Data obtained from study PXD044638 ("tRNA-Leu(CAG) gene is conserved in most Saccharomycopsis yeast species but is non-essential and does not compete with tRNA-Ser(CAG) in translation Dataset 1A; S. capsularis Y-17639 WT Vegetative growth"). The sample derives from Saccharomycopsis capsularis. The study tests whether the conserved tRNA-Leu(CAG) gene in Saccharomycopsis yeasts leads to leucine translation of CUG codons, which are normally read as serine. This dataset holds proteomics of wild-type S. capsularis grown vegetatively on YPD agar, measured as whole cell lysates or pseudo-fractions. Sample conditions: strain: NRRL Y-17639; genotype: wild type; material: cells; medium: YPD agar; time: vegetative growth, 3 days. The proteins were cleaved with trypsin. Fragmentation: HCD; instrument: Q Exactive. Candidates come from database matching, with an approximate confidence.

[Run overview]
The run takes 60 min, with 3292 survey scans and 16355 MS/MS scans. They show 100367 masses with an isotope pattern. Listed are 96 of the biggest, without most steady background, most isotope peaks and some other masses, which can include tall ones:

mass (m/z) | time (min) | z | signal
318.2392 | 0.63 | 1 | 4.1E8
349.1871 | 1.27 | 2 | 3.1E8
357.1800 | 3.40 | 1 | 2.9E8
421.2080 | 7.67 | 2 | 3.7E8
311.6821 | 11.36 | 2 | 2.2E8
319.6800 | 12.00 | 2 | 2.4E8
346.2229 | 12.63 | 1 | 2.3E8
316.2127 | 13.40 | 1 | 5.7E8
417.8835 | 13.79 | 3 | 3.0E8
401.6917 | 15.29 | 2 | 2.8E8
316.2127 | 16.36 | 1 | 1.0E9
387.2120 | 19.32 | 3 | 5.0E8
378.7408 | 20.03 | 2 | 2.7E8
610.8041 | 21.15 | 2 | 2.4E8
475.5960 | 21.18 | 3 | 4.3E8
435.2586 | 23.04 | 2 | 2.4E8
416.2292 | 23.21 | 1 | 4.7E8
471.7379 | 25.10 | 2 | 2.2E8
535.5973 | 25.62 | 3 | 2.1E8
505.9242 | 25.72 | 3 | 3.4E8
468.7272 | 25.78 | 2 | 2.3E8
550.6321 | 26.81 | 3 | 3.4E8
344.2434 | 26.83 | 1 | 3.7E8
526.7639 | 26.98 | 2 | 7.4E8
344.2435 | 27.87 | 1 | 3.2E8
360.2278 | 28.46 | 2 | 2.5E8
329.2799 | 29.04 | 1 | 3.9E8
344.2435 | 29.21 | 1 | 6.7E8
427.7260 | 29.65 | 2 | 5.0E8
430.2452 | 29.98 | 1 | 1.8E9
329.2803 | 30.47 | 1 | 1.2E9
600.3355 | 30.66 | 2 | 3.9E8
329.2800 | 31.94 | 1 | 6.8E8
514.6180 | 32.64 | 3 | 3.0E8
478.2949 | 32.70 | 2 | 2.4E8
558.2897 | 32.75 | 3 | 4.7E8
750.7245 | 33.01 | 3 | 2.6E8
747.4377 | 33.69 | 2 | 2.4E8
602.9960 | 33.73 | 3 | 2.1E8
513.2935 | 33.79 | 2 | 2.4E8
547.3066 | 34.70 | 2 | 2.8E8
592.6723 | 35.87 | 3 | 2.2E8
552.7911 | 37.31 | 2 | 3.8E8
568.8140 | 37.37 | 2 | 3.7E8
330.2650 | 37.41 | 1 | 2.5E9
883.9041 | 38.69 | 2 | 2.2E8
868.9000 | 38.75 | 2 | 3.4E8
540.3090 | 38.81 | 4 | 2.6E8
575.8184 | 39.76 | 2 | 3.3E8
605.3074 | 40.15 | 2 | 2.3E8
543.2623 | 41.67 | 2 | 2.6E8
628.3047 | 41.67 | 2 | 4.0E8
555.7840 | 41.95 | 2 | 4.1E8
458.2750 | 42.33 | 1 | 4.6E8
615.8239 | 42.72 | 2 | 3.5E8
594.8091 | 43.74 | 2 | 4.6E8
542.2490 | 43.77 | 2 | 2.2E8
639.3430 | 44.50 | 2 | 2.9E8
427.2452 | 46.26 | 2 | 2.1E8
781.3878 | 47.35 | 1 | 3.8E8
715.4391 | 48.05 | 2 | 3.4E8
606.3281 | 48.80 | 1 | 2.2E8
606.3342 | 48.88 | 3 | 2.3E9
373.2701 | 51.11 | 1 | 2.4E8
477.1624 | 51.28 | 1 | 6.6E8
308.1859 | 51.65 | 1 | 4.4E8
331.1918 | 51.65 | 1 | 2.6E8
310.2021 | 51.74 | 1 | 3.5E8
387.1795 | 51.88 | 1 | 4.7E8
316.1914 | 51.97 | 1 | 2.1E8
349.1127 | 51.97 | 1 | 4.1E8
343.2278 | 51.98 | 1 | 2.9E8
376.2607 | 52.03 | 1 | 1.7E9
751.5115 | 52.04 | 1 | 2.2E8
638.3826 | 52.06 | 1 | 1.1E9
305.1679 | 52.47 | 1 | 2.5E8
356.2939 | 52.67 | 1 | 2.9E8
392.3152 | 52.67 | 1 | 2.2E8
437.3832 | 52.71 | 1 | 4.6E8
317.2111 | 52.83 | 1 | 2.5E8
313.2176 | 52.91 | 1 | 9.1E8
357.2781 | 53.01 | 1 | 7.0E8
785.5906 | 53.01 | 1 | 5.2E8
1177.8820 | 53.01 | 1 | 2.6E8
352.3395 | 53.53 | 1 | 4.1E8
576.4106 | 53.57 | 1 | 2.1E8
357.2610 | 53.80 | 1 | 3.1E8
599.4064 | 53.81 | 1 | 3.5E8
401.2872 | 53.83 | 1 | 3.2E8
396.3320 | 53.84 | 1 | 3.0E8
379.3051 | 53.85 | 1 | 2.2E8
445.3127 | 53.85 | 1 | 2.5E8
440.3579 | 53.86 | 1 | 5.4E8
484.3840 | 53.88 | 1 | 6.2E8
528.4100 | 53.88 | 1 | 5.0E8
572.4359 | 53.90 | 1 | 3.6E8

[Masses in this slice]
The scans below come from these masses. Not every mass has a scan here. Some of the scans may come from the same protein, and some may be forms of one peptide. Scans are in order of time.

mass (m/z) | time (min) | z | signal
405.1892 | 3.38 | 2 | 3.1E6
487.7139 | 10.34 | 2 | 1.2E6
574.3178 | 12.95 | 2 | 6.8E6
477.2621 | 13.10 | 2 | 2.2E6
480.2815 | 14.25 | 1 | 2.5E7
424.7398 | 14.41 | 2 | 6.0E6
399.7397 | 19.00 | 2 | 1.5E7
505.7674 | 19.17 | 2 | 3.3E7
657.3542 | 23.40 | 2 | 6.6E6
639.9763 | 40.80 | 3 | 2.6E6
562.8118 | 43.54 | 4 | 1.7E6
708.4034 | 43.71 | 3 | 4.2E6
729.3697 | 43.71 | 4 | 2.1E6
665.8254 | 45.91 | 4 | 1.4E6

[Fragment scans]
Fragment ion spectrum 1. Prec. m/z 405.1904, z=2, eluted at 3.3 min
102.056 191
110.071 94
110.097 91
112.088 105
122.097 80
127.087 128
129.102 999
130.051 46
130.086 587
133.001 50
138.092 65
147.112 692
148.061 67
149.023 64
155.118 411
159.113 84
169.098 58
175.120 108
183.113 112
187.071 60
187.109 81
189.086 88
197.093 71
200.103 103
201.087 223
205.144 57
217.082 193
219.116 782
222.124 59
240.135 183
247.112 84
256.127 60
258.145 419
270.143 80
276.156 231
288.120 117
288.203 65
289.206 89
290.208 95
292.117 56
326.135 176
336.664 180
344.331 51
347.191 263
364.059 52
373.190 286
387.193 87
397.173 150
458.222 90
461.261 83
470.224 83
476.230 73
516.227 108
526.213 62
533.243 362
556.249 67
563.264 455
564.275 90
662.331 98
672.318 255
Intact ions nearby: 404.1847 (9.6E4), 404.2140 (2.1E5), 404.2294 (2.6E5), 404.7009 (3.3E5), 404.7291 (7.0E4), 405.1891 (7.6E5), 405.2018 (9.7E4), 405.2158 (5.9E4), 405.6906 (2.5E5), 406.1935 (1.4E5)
Likeliest peptide: M[+15.9949]VSEAEK
ID confidence: 99%
Could also be: none close
Peaks accounted for:
- y1-H2O, 129.102
- a2, 219.116
- y1, 147.112
- y1-NH3, 130.086
- y5, 563.264
- y2-H2O, 258.145
- p-CH4SO++, 373.190
- y3, 347.191
- y2, 276.156
- imm E, 102.056
- SEA internal, 288.120
- b2-CH4SO, 183.113
- y6, 662.331
- y4-H2O, 458.222
- b2, 247.112
- b5-CH4SO, 470.224
- b3-CH4SO, 270.143
- y4, 476.230

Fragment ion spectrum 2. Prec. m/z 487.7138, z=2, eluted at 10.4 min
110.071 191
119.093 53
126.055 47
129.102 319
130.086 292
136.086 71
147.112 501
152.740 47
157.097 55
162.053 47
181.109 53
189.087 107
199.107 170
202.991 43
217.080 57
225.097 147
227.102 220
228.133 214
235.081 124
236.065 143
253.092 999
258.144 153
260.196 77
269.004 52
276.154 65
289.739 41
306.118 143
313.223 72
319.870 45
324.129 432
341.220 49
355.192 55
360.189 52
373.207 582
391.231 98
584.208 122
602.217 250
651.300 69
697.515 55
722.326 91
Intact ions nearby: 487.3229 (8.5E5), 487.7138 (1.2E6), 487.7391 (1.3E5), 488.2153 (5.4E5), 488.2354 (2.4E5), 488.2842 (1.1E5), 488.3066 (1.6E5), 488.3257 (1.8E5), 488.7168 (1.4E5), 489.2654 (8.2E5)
Likeliest peptide: DHAYDPEK
ID confidence: 99%
Could also be: none close
Peaks accounted for:
- b2, 253.092
- y3, 373.207
- y1, 147.112
- b3, 324.129
- y1-H2O, 129.102
- y1-NH3, 130.086
- b5, 602.217
- PE internal, 227.102
- imm H, 110.071
- PE-CO internal, 199.107
- y2-H2O, 258.144
- a2, 225.097
- b3-H2O, 306.118
- b2-H2O, 235.081
- b5-H2O, 584.208
- y6, 722.326
- y5, 651.300
- y2, 276.154
- y3-H2O, 355.192

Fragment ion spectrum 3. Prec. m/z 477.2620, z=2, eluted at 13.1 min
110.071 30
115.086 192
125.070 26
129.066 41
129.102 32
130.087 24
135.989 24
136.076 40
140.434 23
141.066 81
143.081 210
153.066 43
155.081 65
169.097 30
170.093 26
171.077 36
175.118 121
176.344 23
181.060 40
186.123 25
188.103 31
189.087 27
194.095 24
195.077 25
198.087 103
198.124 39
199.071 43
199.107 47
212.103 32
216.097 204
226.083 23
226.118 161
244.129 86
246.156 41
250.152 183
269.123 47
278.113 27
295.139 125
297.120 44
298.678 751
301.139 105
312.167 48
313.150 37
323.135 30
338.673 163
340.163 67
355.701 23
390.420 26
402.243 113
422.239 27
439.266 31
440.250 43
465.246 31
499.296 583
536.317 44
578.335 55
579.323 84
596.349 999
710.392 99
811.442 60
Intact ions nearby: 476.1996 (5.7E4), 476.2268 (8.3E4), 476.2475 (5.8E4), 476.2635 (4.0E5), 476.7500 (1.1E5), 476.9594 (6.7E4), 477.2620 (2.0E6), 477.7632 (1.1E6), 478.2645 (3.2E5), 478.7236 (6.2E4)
Likeliest peptide: AATNPPGVAR
ID confidence: 99%
Could also be: none close
Peaks accounted for:
- y6, 596.349
- y6++, 298.678
- y5, 499.296
- b2, 143.081
- TN internal, 216.097
- a2, 115.086
- y5++, 250.152
- b3-H2O, 226.118
- TNP-H2O internal, 295.139
- y1, 175.118
- y4, 402.243
- TN-H2O internal, 198.087
- y7, 710.392
- b3, 244.129
- y6-NH3, 579.323
- b4-H2O, 340.163
- PG internal, 155.081
- y8, 811.442
- y2, 246.156
- TNP internal, 313.150
- NP internal, 212.103
- TN-CO internal, 188.103
- PPGVA internal, 422.239
- b2-H2O, 125.070
- y7++, 355.701

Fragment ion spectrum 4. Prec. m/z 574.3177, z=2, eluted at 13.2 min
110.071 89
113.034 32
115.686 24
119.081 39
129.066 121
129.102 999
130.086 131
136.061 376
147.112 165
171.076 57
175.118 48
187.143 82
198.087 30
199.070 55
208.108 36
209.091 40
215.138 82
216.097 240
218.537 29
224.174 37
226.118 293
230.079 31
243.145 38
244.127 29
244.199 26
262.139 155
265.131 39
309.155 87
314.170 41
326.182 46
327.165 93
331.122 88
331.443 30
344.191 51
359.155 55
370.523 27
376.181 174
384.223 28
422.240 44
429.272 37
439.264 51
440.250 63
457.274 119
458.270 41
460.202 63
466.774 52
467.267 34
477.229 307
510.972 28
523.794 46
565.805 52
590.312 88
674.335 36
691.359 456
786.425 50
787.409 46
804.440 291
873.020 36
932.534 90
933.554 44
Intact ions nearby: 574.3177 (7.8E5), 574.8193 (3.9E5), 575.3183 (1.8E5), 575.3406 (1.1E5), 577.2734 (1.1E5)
Likeliest peptide: TNKITITNDK
ID confidence: 99%
Could also be: none close
Peaks accounted for:
- y1-H2O, 129.102
- y6, 691.359
- y4, 477.229
- y7, 804.440
- b2, 216.097
- y3, 376.181
- y1, 147.112
- y2, 262.139
- y1-NH3, 130.086
- b4, 457.274
- b3-NH3, 327.165
- y8, 932.534
- TND internal, 331.122
- y5, 590.312
- IT internal, 215.138
- IT-CO internal, 187.143
- b4-NH3, 440.250
- y4-NH3, 460.202
- b2-NH3, 199.070
- y3-NH3, 359.155
- p-NH3++, 565.805
- y8++, 466.774
- b3, 344.191
- b4-H2O, 439.264
- y7-H2O, 786.425
- b3-H2O, 326.182
- y7-NH3, 787.409
- y9++, 523.794
- NK internal, 243.145
- ITIT internal, 429.272
- y6-NH3, 674.335
- b2-H2O, 198.087
- y2-H2O, 244.127

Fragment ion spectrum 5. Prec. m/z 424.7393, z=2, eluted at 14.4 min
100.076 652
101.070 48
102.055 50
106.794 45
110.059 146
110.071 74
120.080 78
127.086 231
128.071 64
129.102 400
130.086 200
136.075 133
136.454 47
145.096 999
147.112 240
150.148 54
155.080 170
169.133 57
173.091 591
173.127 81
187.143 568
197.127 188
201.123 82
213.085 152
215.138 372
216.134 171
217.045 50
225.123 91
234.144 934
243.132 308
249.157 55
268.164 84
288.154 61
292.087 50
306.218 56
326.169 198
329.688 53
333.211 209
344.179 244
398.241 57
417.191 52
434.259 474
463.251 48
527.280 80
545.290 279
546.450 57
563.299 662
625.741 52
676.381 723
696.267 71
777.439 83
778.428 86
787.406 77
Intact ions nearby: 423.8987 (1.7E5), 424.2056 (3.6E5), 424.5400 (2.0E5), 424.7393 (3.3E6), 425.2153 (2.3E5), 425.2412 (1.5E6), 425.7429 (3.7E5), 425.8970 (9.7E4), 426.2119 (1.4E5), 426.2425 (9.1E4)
Likeliest peptide: ATLETVSK
ID confidence: 99%
Could also be: none close
Peaks accounted for:
- a2, 145.096
- y2, 234.144
- y6, 676.381
- y5, 563.299
- b2, 173.091
- TL-CO internal, 187.143
- y4, 434.259
- y1-H2O, 129.102
- TL internal, 215.138
- LE internal, 243.132
- y5-H2O, 545.290
- TLE internal, 344.179
- y1, 147.112
- y3, 333.211
- y1-NH3, 130.086
- TLE-H2O internal, 326.169
- TL-H2O internal, 197.127
- y2-H2O, 216.134
- b2-H2O, 155.080
- LE-H2O internal, 225.123
- b3-H2O, 268.164
- y7, 777.439
- TV internal, 201.123
- TV-CO internal, 173.127
- TVS internal, 288.154
- y6-H2O++, 329.688
- imm E, 102.055

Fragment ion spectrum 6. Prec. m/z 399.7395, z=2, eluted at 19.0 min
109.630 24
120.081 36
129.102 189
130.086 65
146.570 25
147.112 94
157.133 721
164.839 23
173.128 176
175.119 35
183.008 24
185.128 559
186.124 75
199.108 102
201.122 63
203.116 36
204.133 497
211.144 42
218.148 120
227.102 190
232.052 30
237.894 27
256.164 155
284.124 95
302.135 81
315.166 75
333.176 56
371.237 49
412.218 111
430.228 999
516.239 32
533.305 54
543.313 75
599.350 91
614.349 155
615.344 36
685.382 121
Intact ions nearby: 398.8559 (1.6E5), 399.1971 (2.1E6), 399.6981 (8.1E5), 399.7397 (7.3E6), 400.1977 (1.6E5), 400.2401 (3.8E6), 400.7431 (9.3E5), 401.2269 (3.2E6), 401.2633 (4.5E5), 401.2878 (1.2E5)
Likeliest peptide: LAAIPEGK
ID confidence: 99%
Could also be: none close
Peaks accounted for:
- y4, 430.228
- a2, 157.133
- b2, 185.128
- y2, 204.133
- PE internal, 227.102
- y1-H2O, 129.102
- b3, 256.164
- y6, 614.349
- y7, 685.382
- y4-H2O, 412.218
- PE-CO internal, 199.108
- PEG internal, 284.124
- y1, 147.112
- y5, 543.313
- y2-H2O, 186.124
- y3-H2O, 315.166
- y1-NH3, 130.086
- y3, 333.176
- IP internal, 211.144

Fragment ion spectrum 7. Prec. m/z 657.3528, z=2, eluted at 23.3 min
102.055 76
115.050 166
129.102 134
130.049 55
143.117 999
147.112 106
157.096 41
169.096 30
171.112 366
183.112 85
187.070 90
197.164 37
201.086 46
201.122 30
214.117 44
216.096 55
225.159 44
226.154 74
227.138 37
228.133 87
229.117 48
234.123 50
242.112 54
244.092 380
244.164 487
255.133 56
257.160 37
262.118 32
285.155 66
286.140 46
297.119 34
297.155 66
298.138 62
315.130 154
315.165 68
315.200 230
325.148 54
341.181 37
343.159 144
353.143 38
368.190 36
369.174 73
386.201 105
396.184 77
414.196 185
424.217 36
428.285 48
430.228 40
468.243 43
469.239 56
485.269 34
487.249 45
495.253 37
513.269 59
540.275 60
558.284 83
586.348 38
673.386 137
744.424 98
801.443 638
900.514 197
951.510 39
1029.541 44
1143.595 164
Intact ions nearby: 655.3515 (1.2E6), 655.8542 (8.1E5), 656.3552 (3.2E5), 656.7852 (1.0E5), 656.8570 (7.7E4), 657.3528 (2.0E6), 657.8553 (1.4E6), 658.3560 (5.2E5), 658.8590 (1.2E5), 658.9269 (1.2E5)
Likeliest peptide: AVGGEVGASSALAPK
ID confidence: 99%
Could also be: none close
Peaks accounted for:
- a2, 143.117
- y9, 801.443
- y2, 244.164
- GGE internal, 244.092
- b2, 171.112
- y3, 315.200
- y10, 900.514
- b5, 414.196
- GG internal, 115.050
- y13, 1143.595
- VGGE internal, 343.159
- y7, 673.386
- y1-H2O, 129.102
- y1, 147.112
- a5, 386.201
- y8, 744.424
- GE internal, 187.070
- b3, 228.133
- b5-H2O, 396.184
- imm E, 102.055
- y2-H2O, 226.154
- VGAS internal, 315.165
- b4, 285.155
- b6, 513.269
- GAS internal, 216.096
- EV internal, 229.117
- y4, 428.285
- GEV internal, 286.140
- y11, 1029.541
- VGG internal, 214.117
- VG internal, 157.096
- y6, 586.348
- y2-NH3, 227.138
- b6-H2O, 495.253
- a4, 257.160
- a6, 485.269
- AP internal, 169.096
- EV-CO internal, 201.122

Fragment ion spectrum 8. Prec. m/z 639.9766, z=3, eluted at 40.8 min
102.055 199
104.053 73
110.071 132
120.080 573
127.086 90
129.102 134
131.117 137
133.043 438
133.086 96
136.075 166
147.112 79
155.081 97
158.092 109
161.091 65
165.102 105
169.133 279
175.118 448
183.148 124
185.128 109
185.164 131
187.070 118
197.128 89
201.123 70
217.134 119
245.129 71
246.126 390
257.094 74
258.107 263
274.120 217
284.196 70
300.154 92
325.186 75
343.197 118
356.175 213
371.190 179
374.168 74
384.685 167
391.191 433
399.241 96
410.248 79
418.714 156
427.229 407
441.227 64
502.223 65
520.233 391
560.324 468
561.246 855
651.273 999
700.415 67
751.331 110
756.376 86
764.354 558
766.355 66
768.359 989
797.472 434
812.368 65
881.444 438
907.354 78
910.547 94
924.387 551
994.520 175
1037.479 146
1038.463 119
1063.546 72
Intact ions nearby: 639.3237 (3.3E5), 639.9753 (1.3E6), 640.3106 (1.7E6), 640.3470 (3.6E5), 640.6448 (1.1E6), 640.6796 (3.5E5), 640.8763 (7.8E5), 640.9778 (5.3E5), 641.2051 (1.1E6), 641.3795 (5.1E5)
Likeliest peptide: GPVRENDILC[+57.0215]LMESER
ID confidence: 99%
Could also be: none close
Peaks accounted for:
- y5, 651.273
- b7, 768.359
- y6, 764.354
- y7, 924.387
- y1, 175.118
- imm C(cam), 133.043
- b8, 881.444
- y3, 391.191
- y4, 520.233
- LC[+57.0215]-CO internal, 246.126
- PV-CO internal, 169.133
- LC[+57.0215] internal, 274.120
- imm E, 102.055
- b9, 994.520
- b7++, 384.685
- y8, 1037.479
- LM-CO internal, 217.134
- b7-NH3, 751.331
- y1-NH3, 158.092
- b2, 155.081
- a2, 127.086
- PV internal, 197.128
- b4, 410.248
- y7-NH3, 907.354
- y3-NH3, 374.168
- imm M, 104.053
- LM internal, 245.129
- y4-H2O, 502.223
- b8++, 441.227

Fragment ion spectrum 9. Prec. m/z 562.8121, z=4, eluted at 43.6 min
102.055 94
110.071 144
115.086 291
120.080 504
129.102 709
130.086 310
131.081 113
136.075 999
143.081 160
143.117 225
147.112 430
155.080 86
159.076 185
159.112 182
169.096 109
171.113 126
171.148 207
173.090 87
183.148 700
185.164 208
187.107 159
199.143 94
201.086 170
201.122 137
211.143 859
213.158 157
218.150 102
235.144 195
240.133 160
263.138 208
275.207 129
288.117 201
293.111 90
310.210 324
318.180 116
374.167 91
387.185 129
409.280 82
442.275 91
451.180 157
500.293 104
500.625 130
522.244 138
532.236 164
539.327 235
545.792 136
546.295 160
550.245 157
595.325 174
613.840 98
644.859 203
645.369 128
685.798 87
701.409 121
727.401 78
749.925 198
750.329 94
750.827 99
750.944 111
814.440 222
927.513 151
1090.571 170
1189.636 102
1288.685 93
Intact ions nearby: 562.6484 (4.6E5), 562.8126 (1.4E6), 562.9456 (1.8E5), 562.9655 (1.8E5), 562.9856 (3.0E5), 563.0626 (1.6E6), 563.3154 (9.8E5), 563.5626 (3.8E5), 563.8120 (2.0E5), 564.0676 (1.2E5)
Likeliest peptide: none found

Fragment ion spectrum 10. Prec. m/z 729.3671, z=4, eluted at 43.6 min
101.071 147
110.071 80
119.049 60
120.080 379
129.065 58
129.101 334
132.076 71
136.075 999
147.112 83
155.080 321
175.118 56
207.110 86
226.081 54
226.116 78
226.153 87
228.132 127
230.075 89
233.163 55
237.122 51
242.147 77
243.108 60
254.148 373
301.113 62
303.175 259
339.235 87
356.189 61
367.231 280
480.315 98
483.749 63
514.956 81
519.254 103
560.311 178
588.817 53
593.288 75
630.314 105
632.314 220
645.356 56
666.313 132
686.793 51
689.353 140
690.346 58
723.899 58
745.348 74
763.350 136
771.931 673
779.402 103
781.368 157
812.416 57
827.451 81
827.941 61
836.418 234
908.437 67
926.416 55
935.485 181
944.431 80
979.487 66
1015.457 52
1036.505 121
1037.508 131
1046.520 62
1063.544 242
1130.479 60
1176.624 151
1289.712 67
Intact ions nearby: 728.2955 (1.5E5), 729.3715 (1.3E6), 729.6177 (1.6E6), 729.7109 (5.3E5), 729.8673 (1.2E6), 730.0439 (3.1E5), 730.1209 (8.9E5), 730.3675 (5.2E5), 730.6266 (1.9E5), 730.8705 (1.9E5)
Likeliest peptide: KSETFSTYADNQPGVLIQVFEGERAK
ID confidence: 99%
Could also be: none close
Peaks accounted for:
- imm Y, 136.075
- y14++, 771.931
- imm F, 120.080
- PGV internal, 254.148
- y1-H2O, 129.101
- PG internal, 155.080
- PGVL internal, 367.231
- y9, 1063.544
- y7, 836.418
- y8, 935.485
- y5, 560.311
- b7, 781.368
- y10, 1176.624
- imm Q, 101.071
- y6, 689.353
- b7-H2O, 763.350
- QV internal, 228.132
- PGVLI internal, 480.315
- DN internal, 230.075
- y1, 147.112
- y15-NH3++, 827.451
- y14+++, 514.956
- b8, 944.431
- QP internal, 226.116
- IQ internal, 242.147
- b5, 593.288
- y11, 1289.712
- ADN internal, 301.113
- y9-NH3, 1046.520
- NQ internal, 243.108
- b10, 1130.479
- y11++, 645.356
- b8-H2O, 926.416
- y10++, 588.817
- b9, 1015.457
- b12++, 686.793

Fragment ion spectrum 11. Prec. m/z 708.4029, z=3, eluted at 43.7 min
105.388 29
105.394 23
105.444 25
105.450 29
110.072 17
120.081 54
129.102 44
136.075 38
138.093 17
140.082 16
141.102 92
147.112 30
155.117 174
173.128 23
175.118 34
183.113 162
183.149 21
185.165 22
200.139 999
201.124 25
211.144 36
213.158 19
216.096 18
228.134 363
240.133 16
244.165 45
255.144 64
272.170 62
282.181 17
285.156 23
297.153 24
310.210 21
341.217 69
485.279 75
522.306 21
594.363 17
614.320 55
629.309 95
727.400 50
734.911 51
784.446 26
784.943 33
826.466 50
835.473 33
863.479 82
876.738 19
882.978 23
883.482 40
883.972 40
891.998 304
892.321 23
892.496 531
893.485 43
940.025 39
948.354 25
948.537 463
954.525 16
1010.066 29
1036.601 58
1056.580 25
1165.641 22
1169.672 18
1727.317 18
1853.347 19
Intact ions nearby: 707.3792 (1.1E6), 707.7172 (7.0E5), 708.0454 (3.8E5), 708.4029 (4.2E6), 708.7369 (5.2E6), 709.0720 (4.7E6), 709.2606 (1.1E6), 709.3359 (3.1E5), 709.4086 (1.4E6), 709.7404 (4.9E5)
Likeliest peptide: NILGGTVFREPIVIDNIPR
ID confidence: 99%
Could also be: none close
Peaks accounted for:
- a2, 200.139
- y16++ isotope, 892.496
- y17++, 948.537
- b2, 228.134
- y16++, 891.998
- y15++, 863.479
- b3, 341.217
- y2-NH3, 255.144
- y2, 272.170
- y9, 1036.601
- y5, 614.320
- imm F, 120.081
- y12++, 734.911
- y7, 826.466
- y6, 727.400
- y16-NH3++, 883.482
- y17-NH3++, 940.025
- PI internal, 211.144
- y1, 175.118
- y13++ isotope, 784.943
- y13++, 784.446
- y16-H2O++, 882.978
- IV-CO internal, 185.165
- y10, 1165.641
- PI-CO internal, 183.149
- PIV internal, 310.210
- IV internal, 213.158
- GGT internal, 216.096

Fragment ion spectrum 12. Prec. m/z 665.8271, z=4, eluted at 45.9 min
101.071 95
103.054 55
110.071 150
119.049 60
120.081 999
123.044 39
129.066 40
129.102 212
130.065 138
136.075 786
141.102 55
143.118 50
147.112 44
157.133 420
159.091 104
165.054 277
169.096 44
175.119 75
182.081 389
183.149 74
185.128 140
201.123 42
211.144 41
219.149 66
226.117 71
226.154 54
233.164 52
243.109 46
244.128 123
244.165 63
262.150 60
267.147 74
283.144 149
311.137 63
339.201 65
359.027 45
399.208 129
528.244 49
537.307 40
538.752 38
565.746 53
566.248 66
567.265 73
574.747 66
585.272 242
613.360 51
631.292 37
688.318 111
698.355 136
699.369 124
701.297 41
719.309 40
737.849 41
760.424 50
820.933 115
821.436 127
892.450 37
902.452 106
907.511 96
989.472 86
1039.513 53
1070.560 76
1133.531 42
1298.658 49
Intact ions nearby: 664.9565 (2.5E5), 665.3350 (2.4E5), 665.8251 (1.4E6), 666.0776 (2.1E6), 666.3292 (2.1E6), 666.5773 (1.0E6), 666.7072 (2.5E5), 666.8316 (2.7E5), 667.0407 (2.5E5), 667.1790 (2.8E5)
Likeliest peptide: YFDKPLQFFVAAN[+0.9840]GASGFLGEHSR via the M+1 peak
ID confidence: 85%
Could also be: none close
Peaks accounted for:
- imm F, 120.081
- imm Y, 136.075
- y5, 585.272
- imm H, 110.071
- a2, 283.144
- y6, 698.355
- y3, 399.208
- DK internal, 244.128
- y8, 902.452
- imm Q, 101.071
- y9, 989.472
- y1, 175.119
- PL-CO internal, 183.149
- y5-H2O, 567.265
- PLQ internal, 339.201
- b2, 311.137
- y2, 262.150
- KP internal, 226.154
- b8, 1039.513
- y4, 528.244
- PL internal, 211.144
- GA internal, 129.066
- b7, 892.450

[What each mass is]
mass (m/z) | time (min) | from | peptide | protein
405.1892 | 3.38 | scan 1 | M[+15.9949]VSEAEK | Heat shock protein 70 (A0AAV5QUU3)
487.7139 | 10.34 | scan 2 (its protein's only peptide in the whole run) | DHAYDPEK | V-type proton ATPase subunit F (A0AAV5QHF5) (rests on one peptide)
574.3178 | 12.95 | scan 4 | TNKITITNDK | a variant or close relative of Heat shock protein 70 (A0AAV5QUU3)
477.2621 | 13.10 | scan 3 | AATNPPGVAR | NADH-ubiquinone oxidoreductase 78 kDa subunit, mitochondrial (A0AAV5QKI3)
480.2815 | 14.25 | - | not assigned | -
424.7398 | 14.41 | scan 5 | ATLETVSK | Isocitrate dehydrogenase [NADP] (A0AAV5QV52)
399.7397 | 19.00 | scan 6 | LAAIPEGK | Cytochrome b-c1 complex subunit Rieske, mitochondrial (A0AAV5QR28)
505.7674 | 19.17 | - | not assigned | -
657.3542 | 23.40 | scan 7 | AVGGEVGASSALAPK | L15 (A0AAV5QS56)
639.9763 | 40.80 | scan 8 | GPVRENDILC[+57.0215]LMESER | Ribosomal 40S subunit protein S28B (A0AAV5QEH0)
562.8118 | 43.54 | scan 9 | not assigned | -
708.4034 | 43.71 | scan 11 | NILGGTVFREPIVIDNIPR | Isocitrate dehydrogenase [NADP] (A0AAV5QV52)
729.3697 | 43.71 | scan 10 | KSETFSTYADNQPGVLIQVFEGERAK | Heat shock protein 70 (A0AAV5QUU3)
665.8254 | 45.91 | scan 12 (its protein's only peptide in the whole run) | YFDKPLQFFVAAN[+0.9840]GASGFLGEHSR via the M+1 peak | Carnitine O-acetyltransferase, mitochondrial (A0AAV5QPY3) (rests on one peptide)

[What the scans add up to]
- Scans 1, 4 and 10: 3 peptides of Heat shock protein 70 (DASC09_056250, A0AAV5QUU3, Saccharomycopsis crataegensis) or of its close relatives.
- Scans 5 and 11: 2 peptides of Isocitrate dehydrogenase [NADP] (DASC09_058140, A0AAV5QV52, Saccharomycopsis crataegensis). These scans cover residues 103-121 and 363-370 of its 410 residues.